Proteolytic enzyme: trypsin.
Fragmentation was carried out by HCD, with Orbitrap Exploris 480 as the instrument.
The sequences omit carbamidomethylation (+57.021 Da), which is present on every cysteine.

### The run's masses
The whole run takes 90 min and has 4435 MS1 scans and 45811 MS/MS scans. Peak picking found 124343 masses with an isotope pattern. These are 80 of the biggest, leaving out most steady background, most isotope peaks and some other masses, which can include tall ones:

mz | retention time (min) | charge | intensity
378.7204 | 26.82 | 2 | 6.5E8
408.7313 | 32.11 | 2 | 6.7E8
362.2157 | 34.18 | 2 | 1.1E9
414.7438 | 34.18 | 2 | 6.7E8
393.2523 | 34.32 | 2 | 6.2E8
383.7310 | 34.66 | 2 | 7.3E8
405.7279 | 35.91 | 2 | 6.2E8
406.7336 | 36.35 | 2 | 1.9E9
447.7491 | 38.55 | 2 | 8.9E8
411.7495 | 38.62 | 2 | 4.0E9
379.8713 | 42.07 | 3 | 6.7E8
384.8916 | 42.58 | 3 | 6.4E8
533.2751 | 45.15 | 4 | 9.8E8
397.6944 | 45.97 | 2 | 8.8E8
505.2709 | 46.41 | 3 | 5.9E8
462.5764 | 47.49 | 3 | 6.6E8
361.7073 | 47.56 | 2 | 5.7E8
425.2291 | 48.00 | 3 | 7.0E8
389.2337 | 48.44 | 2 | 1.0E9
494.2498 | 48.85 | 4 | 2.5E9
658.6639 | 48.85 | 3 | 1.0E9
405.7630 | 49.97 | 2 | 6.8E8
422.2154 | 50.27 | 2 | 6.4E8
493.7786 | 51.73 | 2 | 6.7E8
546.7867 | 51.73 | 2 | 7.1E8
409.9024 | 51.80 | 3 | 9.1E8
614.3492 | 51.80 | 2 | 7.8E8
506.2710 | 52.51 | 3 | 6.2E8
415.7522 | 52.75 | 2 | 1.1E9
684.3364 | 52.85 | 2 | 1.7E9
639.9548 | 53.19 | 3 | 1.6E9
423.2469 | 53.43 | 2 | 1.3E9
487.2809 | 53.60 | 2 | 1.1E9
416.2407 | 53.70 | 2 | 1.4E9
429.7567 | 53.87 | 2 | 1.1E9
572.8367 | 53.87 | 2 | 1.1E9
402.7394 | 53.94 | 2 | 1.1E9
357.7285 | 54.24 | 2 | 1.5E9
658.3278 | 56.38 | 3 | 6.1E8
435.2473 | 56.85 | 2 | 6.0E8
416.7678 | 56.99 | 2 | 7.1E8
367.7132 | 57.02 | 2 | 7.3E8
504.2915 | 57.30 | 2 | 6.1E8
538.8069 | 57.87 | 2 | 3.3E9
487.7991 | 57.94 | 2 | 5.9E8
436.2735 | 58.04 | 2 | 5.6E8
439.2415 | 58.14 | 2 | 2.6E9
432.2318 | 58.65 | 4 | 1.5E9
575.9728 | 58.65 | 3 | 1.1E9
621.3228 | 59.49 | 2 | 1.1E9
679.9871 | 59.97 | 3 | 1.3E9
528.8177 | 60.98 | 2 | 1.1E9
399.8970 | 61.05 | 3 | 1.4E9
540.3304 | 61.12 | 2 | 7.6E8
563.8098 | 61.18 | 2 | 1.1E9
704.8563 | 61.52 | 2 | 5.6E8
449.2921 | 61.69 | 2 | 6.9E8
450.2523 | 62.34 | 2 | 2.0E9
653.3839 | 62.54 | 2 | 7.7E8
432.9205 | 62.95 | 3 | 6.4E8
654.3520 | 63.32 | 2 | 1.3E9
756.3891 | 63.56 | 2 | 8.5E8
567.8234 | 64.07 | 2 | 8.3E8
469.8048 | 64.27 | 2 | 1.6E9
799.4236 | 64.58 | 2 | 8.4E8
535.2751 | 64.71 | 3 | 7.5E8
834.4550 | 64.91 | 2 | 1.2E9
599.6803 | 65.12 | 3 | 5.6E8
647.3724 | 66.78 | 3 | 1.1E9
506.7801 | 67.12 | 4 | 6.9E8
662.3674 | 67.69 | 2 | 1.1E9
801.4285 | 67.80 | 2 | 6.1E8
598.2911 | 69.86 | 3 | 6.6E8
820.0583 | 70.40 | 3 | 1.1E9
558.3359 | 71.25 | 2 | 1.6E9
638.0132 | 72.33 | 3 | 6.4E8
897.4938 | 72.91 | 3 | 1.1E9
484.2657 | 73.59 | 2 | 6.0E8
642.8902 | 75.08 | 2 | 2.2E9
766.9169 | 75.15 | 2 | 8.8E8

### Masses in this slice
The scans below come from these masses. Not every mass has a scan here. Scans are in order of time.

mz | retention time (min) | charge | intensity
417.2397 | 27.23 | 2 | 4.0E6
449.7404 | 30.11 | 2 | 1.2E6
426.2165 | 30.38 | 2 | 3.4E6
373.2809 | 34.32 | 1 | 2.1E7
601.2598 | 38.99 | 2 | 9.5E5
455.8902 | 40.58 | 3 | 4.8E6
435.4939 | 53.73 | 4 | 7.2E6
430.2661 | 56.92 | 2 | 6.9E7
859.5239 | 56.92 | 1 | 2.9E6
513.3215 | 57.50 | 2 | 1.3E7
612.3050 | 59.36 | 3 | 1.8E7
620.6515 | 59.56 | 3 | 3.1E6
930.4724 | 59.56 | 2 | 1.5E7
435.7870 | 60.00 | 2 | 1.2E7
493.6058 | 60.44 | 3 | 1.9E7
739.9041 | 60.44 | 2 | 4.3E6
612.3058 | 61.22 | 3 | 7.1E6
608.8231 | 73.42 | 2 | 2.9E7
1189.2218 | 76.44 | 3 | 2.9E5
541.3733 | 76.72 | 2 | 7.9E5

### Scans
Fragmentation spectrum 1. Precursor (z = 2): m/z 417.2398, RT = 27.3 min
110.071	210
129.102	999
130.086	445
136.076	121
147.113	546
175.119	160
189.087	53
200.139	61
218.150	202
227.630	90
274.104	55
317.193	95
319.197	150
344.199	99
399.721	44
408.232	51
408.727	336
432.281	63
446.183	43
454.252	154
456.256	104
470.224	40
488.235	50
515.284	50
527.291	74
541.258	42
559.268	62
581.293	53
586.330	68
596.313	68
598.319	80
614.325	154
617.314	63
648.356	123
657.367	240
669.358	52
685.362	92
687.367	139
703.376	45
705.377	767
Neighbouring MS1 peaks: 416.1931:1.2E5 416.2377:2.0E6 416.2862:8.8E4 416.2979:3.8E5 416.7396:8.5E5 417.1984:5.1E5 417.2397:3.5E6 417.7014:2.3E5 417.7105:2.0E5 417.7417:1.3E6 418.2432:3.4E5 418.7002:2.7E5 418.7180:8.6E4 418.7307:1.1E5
Possible peptides: {"KGSELTAK": "secure, 99%"}
Interpreted peaks: [(147.113, "y1 +K"), (218.150, "y2 +A"), (319.197, "y3 +T"), (432.281, "y4 +L"), (648.356, "y6 +SE"), (705.377, "y7 +G"), (515.284, "b5"), (687.367, "b7 +TA"), (129.102, "y1-H2O"), (130.086, "y1-NH3"), (200.139, "y2-H2O"), (598.319, "b6-H2O"), (669.358, "b7-H2O"), (408.232, "precursor-H2O²⁺"), (408.727, "precursor-NH3²⁺"), (274.104, "internal GSE")]

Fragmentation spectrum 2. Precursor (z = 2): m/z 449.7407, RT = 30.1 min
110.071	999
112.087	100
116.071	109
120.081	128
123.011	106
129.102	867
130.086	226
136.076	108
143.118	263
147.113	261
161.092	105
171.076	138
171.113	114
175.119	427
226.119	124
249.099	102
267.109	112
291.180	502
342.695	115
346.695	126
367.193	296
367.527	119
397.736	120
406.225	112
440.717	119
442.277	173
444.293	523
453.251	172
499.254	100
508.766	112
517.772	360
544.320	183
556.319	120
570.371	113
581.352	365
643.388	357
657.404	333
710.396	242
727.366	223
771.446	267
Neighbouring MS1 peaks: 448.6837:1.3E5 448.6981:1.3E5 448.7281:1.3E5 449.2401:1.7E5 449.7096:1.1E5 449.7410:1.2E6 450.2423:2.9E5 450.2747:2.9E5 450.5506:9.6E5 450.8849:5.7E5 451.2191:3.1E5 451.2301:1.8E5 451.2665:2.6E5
Possible peptides: {"STEHGVIR": "secure, 99%"}
Interpreted peaks: [(175.119, "y1 +R"), (444.293, "y4 +GVI"), (581.352, "y5 +H"), (291.180, "y5²⁺"), (710.396, "y6 +E"), (406.225, "y7²⁺ +T"), (346.695, "y6-H2O²⁺"), (171.076, "b2-H2O"), (161.092, "a2"), (110.071, "immonium H"), (112.087, "immonium R-NH3")]

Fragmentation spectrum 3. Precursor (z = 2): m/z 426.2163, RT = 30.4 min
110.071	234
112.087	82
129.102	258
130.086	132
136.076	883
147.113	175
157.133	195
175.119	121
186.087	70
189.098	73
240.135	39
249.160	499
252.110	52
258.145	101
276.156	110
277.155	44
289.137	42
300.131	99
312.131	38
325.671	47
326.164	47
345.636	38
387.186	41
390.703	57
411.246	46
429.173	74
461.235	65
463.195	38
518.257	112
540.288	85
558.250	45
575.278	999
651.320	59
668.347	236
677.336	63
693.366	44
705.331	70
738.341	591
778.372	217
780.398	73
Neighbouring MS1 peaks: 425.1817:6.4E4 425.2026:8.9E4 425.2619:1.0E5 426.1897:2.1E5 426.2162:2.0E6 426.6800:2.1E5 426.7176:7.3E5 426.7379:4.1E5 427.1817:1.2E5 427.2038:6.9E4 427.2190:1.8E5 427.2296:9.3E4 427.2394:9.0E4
Possible peptides: {"IYGGGQEK": "secure, 99%"}
Interpreted peaks: [(147.113, "y1 +K"), (276.156, "y2 +E"), (461.235, "y4 +GQ"), (518.257, "y5 +G"), (575.278, "y6 +G"), (738.341, "y7 +Y"), (277.155, "b2 +IY"), (129.102, "y1-H2O"), (130.086, "y1-NH3"), (258.145, "y2-H2O"), (387.186, "y3-NH3"), (558.250, "y6-NH3"), (249.160, "a2"), (186.087, "internal GQ"), (300.131, "internal GGGQ"), (136.076, "immonium Y")]

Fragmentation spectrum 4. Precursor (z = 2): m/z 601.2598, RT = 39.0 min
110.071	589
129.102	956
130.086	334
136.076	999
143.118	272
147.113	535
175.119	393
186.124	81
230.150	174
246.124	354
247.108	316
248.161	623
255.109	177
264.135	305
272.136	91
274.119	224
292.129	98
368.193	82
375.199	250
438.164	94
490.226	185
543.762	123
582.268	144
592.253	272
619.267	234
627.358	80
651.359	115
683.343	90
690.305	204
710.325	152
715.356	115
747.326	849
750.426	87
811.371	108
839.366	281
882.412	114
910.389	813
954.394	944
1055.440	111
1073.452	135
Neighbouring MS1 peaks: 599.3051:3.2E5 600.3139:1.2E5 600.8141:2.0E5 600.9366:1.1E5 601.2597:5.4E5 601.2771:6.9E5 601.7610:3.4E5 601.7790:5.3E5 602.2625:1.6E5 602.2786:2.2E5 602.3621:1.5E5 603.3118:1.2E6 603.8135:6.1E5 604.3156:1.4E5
Possible peptides: {"QYYGAEDAER": "secure, 99%"}
Interpreted peaks: [(175.119, "y1 +R"), (375.199, "y3 +AE"), (490.226, "y4 +D"), (619.267, "y5 +E"), (690.305, "y6 +A"), (747.326, "y7 +G"), (910.389, "y8 +Y"), (1073.452, "y9 +Y"), (292.129, "b2 +QY"), (1055.440, "y9-H2O"), (274.119, "b2-H2O"), (438.164, "b3-NH3"), (264.135, "a2"), (592.253, "precursor-H2O²⁺"), (136.076, "immonium Y")]

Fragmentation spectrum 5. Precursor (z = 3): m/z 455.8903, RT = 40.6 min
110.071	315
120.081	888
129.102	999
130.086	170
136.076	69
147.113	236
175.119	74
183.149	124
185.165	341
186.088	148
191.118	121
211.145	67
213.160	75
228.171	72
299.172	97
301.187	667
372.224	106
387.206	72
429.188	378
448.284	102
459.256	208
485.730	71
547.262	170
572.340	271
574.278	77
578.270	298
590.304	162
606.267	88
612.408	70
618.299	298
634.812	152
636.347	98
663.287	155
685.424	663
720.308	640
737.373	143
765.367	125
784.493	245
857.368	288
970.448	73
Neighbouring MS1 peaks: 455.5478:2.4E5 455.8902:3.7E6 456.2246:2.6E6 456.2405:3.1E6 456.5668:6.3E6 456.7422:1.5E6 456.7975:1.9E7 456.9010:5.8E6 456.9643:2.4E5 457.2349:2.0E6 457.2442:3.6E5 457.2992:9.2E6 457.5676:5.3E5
Possible peptides: {"FATDGTHAFDRK": "probable, 90%"}
Interpreted peaks: [(147.113, "y1 +K"), (636.347, "y5"), (387.206, "y6²⁺ +H"), (574.278, "y10²⁺"), (129.102, "y1-H2O"), (130.086, "y1-NH3"), (191.118, "a2"), (110.071, "immonium H"), (120.081, "immonium F")]
Apparently also in the isolation window: KVIISAPGK/2 at m/z 456.80, with b2 228.171, y3 301.187, y4 372.224, y5 459.256, y6 572.340, b6 612.408, y7 685.424, y8 784.493

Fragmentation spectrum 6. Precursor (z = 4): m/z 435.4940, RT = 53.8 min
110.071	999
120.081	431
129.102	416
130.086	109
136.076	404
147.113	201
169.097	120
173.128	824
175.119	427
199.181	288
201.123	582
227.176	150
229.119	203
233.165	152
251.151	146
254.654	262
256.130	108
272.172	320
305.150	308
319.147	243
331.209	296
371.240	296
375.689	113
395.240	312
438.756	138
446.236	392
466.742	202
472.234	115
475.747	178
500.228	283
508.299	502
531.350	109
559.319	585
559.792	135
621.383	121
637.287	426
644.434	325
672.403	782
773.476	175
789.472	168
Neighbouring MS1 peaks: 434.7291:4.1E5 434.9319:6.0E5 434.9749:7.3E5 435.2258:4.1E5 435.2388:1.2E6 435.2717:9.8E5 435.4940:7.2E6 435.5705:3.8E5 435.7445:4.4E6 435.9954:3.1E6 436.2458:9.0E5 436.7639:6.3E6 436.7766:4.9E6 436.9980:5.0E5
Possible peptides: {"DRPMHILSPAIHVPR": "secure, 99%"}
Interpreted peaks: [(175.119, "y1 +R"), (272.172, "y2 +P"), (371.240, "y3 +V"), (508.299, "y4 +H"), (254.654, "y4²⁺"), (621.383, "y5 +I"), (789.472, "y7 +PA"), (395.240, "y7²⁺"), (438.756, "y8²⁺ +S"), (500.228, "b4"), (637.287, "b5 +H"), (319.147, "b5²⁺"), (375.689, "b6²⁺ +I"), (475.747, "b8²⁺ +LS"), (559.792, "b10²⁺ +PA"), (466.742, "b8-H2O²⁺"), (472.234, "a4"), (169.097, "internal PA"), (173.128, "internal LS-CO"), (199.181, "internal IL-CO"), (201.123, "internal LS"), (227.176, "internal IL"), (251.151, "internal HI"), (256.130, "internal SPA"), (110.071, "immonium H")]

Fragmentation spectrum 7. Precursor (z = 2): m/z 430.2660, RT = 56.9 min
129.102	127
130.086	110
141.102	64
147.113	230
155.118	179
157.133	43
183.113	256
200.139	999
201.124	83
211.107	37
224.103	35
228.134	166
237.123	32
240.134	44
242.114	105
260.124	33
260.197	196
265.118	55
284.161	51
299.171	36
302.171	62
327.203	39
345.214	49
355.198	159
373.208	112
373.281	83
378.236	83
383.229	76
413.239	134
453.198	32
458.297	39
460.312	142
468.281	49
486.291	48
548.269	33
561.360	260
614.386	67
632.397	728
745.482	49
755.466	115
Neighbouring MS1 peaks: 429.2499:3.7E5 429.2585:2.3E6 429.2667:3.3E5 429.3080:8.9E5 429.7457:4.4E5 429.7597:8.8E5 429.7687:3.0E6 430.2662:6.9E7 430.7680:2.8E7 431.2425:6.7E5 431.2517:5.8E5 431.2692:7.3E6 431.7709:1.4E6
Possible peptides: {"NLATSLLK": "secure, 99%"}
Interpreted peaks: [(147.113, "y1 +K"), (260.197, "y2 +L"), (373.281, "y3 +L"), (460.312, "y4 +S"), (561.360, "y5 +T"), (632.397, "y6 +A"), (745.482, "y7 +L"), (228.134, "b2 +NL"), (299.171, "b3 +A"), (129.102, "y1-H2O"), (130.086, "y1-NH3"), (614.386, "y6-H2O"), (211.107, "b2-NH3"), (200.139, "a2"), (183.113, "internal SL-H2O"), (201.124, "internal SL"), (242.114, "internal ATS-H2O"), (260.124, "internal ATS"), (284.161, "internal TSL-H2O"), (302.171, "internal TSL"), (373.208, "internal LATS")]

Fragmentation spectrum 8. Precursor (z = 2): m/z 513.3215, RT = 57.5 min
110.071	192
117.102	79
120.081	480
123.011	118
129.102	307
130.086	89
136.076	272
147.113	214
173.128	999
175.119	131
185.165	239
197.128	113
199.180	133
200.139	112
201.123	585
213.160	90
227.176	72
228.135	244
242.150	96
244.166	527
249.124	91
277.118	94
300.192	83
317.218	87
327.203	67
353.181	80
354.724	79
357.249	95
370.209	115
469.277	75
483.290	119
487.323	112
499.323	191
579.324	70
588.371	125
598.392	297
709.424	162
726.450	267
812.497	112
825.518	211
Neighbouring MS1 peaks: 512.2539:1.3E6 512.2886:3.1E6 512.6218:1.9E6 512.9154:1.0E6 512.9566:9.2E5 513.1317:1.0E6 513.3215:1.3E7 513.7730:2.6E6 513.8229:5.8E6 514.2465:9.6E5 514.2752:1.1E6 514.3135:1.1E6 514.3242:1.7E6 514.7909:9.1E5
Possible peptides: {"SLVQVAALPK": "secure, 99%"}
Interpreted peaks: [(147.113, "y1 +K"), (244.166, "y2 +P"), (357.249, "y3 +L"), (499.323, "y5 +AA"), (598.392, "y6 +V"), (726.450, "y7 +Q"), (825.518, "y8 +V"), (201.123, "b2 +SL"), (300.192, "b3 +V"), (129.102, "y1-H2O"), (130.086, "y1-NH3"), (709.424, "y7-NH3"), (173.128, "a2"), (185.165, "internal LV-CO"), (200.139, "internal VQ-CO"), (213.160, "internal LV"), (228.135, "internal VQ"), (242.150, "internal VAA"), (327.203, "internal VQV"), (370.209, "internal QVAA")]

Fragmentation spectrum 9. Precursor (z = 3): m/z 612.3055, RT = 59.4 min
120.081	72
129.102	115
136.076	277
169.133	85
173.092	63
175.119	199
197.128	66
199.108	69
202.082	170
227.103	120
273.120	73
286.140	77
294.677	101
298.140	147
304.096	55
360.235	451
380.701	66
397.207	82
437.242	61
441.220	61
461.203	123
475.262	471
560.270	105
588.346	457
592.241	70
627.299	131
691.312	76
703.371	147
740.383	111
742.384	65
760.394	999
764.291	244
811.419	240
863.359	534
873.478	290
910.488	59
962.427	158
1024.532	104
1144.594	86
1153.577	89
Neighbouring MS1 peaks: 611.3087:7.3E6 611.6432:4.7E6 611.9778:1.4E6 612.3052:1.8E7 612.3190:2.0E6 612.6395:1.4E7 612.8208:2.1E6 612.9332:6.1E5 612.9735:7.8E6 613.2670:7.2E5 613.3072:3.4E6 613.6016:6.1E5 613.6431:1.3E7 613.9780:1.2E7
Possible peptides: {"VPEAYMGDVIGDIN[+0.9840]GKR": "probable, 85%"}
Interpreted peaks: [(175.119, "y1 +R"), (360.235, "y3 +GK"), (475.262, "y4 +N[+0.9840]"), (588.346, "y5 +I"), (294.677, "y5²⁺"), (703.371, "y6 +D"), (760.394, "y7 +G"), (380.701, "y7²⁺"), (873.478, "y8 +I"), (437.242, "y8²⁺"), (1144.594, "y11 +GDV"), (197.128, "b2 +VP"), (397.207, "b4 +EA"), (560.270, "b5 +Y"), (691.312, "b6 +M"), (863.359, "b8 +GD"), (962.427, "b9 +V"), (742.384, "y7-H2O"), (169.133, "a2"), (199.108, "internal PE-CO"), (227.103, "internal PE"), (286.140, "internal IGD"), (298.140, "internal PEA"), (304.096, "internal MGD"), (461.203, "internal PEAY"), (592.241, "internal PEAYM"), (136.076, "immonium Y")]

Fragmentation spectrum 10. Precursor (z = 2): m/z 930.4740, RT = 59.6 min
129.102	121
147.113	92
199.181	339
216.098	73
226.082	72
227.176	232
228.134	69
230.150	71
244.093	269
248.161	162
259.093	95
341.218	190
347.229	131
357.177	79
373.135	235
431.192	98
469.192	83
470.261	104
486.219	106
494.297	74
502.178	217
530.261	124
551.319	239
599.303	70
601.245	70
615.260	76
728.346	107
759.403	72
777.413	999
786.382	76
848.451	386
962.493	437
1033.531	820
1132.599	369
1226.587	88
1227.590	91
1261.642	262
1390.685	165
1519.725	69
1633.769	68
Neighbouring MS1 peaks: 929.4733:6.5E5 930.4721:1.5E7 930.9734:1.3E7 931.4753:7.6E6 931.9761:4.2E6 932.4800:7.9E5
Possible peptides: {"LLNEEEVANAPEGFVTK": "secure, 99%"}
Interpreted peaks: [(147.113, "y1 +K"), (248.161, "y2 +T"), (347.229, "y3 +V"), (494.297, "y4 +F"), (551.319, "y5 +G"), (777.413, "y7 +PE"), (848.451, "y8 +A"), (962.493, "y9 +N"), (1033.531, "y10 +A"), (1132.599, "y11 +V"), (1261.642, "y12 +E"), (1390.685, "y13 +E"), (1519.725, "y14 +E"), (1633.769, "y15 +N"), (227.176, "b2 +LL"), (341.218, "b3 +N"), (470.261, "b4 +E"), (599.303, "b5 +E"), (728.346, "b6 +E"), (129.102, "y1-H2O"), (230.150, "y2-H2O"), (759.403, "y7-H2O"), (199.181, "a2"), (216.098, "internal NE-CO"), (226.082, "internal NE-H2O"), (228.134, "internal LN"), (244.093, "internal NE"), (259.093, "internal EE"), (357.177, "internal LNE"), (373.135, "internal NEE"), (431.192, "internal PEGF"), (486.219, "internal LNEE"), (502.178, "internal NEEE"), (530.261, "internal PEGFV")]

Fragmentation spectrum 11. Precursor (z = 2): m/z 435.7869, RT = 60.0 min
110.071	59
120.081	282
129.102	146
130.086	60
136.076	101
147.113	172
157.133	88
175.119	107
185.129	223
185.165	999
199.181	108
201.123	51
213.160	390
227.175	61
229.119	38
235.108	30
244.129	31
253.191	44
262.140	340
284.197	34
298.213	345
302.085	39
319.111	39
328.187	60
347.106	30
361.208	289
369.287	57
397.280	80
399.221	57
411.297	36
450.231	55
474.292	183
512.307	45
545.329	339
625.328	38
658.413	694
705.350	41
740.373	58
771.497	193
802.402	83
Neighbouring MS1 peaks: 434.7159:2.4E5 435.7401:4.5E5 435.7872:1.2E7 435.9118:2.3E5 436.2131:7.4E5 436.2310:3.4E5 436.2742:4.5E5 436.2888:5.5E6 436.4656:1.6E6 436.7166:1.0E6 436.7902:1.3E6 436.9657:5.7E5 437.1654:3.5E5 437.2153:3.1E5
Possible peptides: {"VLLALVDK": "secure, 99%"}
Interpreted peaks: [(147.113, "y1 +K"), (262.140, "y2 +D"), (361.208, "y3 +V"), (474.292, "y4 +L"), (545.329, "y5 +A"), (658.413, "y6 +L"), (771.497, "y7 +L"), (213.160, "b2 +VL"), (397.280, "b4 +LA"), (129.102, "y1-H2O"), (130.086, "y1-NH3"), (244.129, "y2-H2O"), (185.165, "a2"), (369.287, "a4"), (157.133, "internal LA-CO"), (185.129, "internal LA"), (199.181, "internal LL-CO"), (227.175, "internal LL"), (284.197, "internal ALV"), (298.213, "internal LLA"), (328.187, "internal LVD"), (399.221, "internal ALVD"), (411.297, "internal LLAL")]

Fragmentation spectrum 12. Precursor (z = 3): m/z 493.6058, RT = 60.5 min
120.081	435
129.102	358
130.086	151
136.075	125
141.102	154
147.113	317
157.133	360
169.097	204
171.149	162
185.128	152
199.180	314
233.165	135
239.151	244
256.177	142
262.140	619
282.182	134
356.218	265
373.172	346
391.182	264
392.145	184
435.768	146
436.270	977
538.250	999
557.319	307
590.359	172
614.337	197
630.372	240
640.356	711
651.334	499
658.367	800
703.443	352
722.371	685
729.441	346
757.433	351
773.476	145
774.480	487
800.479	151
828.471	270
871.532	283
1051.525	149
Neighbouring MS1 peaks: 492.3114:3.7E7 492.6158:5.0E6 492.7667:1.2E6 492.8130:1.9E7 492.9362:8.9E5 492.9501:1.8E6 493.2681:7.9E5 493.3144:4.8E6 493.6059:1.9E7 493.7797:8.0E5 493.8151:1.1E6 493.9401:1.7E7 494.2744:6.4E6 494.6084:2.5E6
Possible peptides: {"VRPFGTVAIFEDK": "secure, 99%"}
Interpreted peaks: [(147.113, "y1 +K"), (262.140, "y2 +D"), (391.182, "y3 +E"), (538.250, "y4 +F"), (651.334, "y5 +I"), (722.371, "y6 +A"), (256.177, "b2 +VR"), (557.319, "b5 +PFG"), (658.367, "b6 +T"), (757.433, "b7 +V"), (828.471, "b8 +A"), (129.102, "y1-H2O"), (130.086, "y1-NH3"), (373.172, "y3-H2O"), (239.151, "b2-NH3"), (120.081, "b2-NH3²⁺"), (640.356, "b6-H2O"), (630.372, "a6"), (729.441, "a7"), (800.479, "a8"), (157.133, "internal AI-CO"), (185.128, "internal AI"), (392.145, "internal FED")]

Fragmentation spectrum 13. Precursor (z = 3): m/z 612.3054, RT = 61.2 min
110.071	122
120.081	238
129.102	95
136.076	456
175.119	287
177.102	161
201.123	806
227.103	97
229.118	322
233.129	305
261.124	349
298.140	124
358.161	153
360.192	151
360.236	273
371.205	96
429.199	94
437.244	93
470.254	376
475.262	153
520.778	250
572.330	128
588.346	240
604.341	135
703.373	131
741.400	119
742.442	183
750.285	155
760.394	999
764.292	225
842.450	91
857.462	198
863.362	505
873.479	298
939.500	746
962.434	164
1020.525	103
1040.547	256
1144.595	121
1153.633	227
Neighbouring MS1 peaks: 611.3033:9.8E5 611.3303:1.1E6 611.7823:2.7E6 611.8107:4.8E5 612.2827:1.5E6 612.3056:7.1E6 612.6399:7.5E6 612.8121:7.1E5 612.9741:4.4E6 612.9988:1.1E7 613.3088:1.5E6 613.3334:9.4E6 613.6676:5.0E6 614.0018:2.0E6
Same precursor as scan 9, but 2 min later. Recurring here: scan 9's y3, y4, y5, y6, y7, y8, y8²⁺ and y11.
Possible peptides: {"VPEAYMGDVIGDIN[+0.9840]GKR": "probable, 90%"}
Interpreted peaks: [(175.119, "y1 +R"), (360.236, "y3 +GK"), (475.262, "y4 +N[+0.9840]"), (588.346, "y5 +I"), (703.373, "y6 +D"), (760.394, "y7 +G"), (873.479, "y8 +I"), (437.244, "y8²⁺"), (1144.595, "y11 +GDV"), (863.362, "b8"), (962.434, "b9 +V"), (298.140, "internal PEA"), (136.076, "immonium Y")]

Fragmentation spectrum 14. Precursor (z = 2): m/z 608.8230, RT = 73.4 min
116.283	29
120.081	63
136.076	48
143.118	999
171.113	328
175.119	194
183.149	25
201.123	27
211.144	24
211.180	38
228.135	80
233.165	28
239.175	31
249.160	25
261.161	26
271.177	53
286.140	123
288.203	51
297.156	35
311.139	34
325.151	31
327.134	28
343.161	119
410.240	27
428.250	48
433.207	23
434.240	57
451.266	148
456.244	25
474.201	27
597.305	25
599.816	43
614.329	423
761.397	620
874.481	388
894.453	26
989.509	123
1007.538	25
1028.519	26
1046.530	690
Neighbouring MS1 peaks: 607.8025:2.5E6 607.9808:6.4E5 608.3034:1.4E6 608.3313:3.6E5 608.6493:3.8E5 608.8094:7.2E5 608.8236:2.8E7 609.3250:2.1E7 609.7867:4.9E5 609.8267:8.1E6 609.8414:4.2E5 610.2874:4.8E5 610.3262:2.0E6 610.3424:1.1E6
Possible peptides: {"GLGDLFYYIR": "secure, 99%"}
Interpreted peaks: [(175.119, "y1 +R"), (288.203, "y2 +I"), (451.266, "y3 +Y"), (614.329, "y4 +Y"), (761.397, "y5 +F"), (874.481, "y6 +L"), (989.509, "y7 +D"), (1046.530, "y8 +G"), (171.113, "b2 +GL"), (228.135, "b3 +G"), (343.161, "b4 +D"), (456.244, "b5 +L"), (271.177, "y2-NH3"), (434.240, "y3-NH3"), (597.305, "y4-NH3"), (1028.519, "y8-H2O"), (325.151, "b4-H2O"), (143.118, "a2"), (428.250, "a5"), (599.816, "precursor-H2O²⁺"), (233.165, "internal LF-CO"), (261.161, "internal LF"), (286.140, "internal LGD"), (311.139, "internal FY"), (327.134, "internal YY"), (433.207, "internal GDLF"), (474.201, "internal FYY"), (120.081, "immonium F"), (136.076, "immonium Y")]

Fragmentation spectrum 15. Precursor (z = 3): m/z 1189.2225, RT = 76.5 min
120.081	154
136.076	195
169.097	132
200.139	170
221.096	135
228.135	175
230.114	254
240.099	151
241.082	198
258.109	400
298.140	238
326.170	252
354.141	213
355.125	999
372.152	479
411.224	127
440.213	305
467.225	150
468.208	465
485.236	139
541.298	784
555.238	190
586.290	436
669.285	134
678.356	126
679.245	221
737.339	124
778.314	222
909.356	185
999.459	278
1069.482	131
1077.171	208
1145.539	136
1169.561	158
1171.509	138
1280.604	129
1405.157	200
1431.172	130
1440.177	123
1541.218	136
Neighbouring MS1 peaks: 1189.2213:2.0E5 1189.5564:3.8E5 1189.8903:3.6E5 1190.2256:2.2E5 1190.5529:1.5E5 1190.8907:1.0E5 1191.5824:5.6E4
Possible peptides: {"QENLSDASLEECETALDHLIQGIHGLDEQVMA": "uncertain, 60%"}
Interpreted peaks: [(221.096, "y2 +MA"), (999.459, "y9"), (1169.561, "y11 +GI"), (1440.177, "y26²⁺"), (1541.218, "y28²⁺ +SD"), (258.109, "b2 +QE"), (372.152, "b3 +N"), (485.236, "b4 +L"), (1280.604, "y12-NH3"), (1431.172, "y26-H2O²⁺"), (240.099, "b2-H2O"), (241.082, "b2-NH3"), (354.141, "b3-H2O"), (355.125, "b3-NH3"), (467.225, "b4-H2O"), (468.208, "b4-NH3"), (555.238, "b5-NH3"), (669.285, "b6-H2O"), (1069.482, "b10-H2O"), (230.114, "a2"), (200.139, "internal NL-CO"), (228.135, "internal NL")]

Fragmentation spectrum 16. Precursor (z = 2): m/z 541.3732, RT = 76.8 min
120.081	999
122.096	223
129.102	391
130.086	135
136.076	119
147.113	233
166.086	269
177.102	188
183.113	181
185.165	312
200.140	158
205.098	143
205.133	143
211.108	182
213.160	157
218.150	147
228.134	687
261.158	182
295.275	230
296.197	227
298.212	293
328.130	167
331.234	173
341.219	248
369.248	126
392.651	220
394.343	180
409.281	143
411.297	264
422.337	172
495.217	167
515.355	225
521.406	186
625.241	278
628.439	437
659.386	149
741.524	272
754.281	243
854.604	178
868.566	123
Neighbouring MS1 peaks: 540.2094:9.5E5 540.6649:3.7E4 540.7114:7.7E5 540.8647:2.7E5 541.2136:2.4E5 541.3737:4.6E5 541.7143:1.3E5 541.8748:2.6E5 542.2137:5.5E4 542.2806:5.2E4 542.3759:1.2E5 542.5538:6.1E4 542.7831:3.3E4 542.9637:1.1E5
Possible peptides: {"LNLLIALLAK": "probable, 95%"}
Interpreted peaks: [(147.113, "y1 +K"), (218.150, "y2 +A"), (331.234, "y3 +L"), (515.355, "y5 +AL"), (628.439, "y6 +I"), (741.524, "y7 +L"), (854.604, "y8 +L"), (228.134, "b2 +LN"), (341.219, "b3 +L"), (129.102, "y1-H2O"), (130.086, "y1-NH3"), (211.108, "b2-NH3"), (200.140, "a2"), (298.212, "internal LIA"), (369.248, "internal ALLA"), (411.297, "internal LLIA")]

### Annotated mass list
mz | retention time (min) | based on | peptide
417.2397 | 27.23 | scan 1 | KGSELTAK
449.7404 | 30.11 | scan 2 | STEHGVIR
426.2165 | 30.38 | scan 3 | IYGGGQEK
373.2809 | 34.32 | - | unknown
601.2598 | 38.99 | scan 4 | QYYGAEDAER
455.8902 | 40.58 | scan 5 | FATDGTHAFDRK
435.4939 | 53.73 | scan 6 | DRPMHILSPAIHVPR
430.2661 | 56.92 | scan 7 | NLATSLLK
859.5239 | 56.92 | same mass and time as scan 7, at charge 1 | NLATSLLK
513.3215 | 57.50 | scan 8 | SLVQVAALPK
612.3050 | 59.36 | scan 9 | VPEAYMGDVIGDIN[+0.9840]GKR
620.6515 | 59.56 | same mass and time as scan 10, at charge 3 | LLNEEEVANAPEGFVTK
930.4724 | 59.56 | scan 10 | LLNEEEVANAPEGFVTK
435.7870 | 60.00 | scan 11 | VLLALVDK
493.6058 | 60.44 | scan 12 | VRPFGTVAIFEDK
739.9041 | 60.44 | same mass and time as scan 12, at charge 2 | VRPFGTVAIFEDK
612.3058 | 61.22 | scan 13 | VPEAYMGDVIGDIN[+0.9840]GKR
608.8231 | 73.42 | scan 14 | GLGDLFYYIR
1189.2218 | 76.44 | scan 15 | QENLSDASLEECETALDHLIQGIHGLDEQVMA (uncertain)
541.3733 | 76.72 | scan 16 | LNLLIALLAK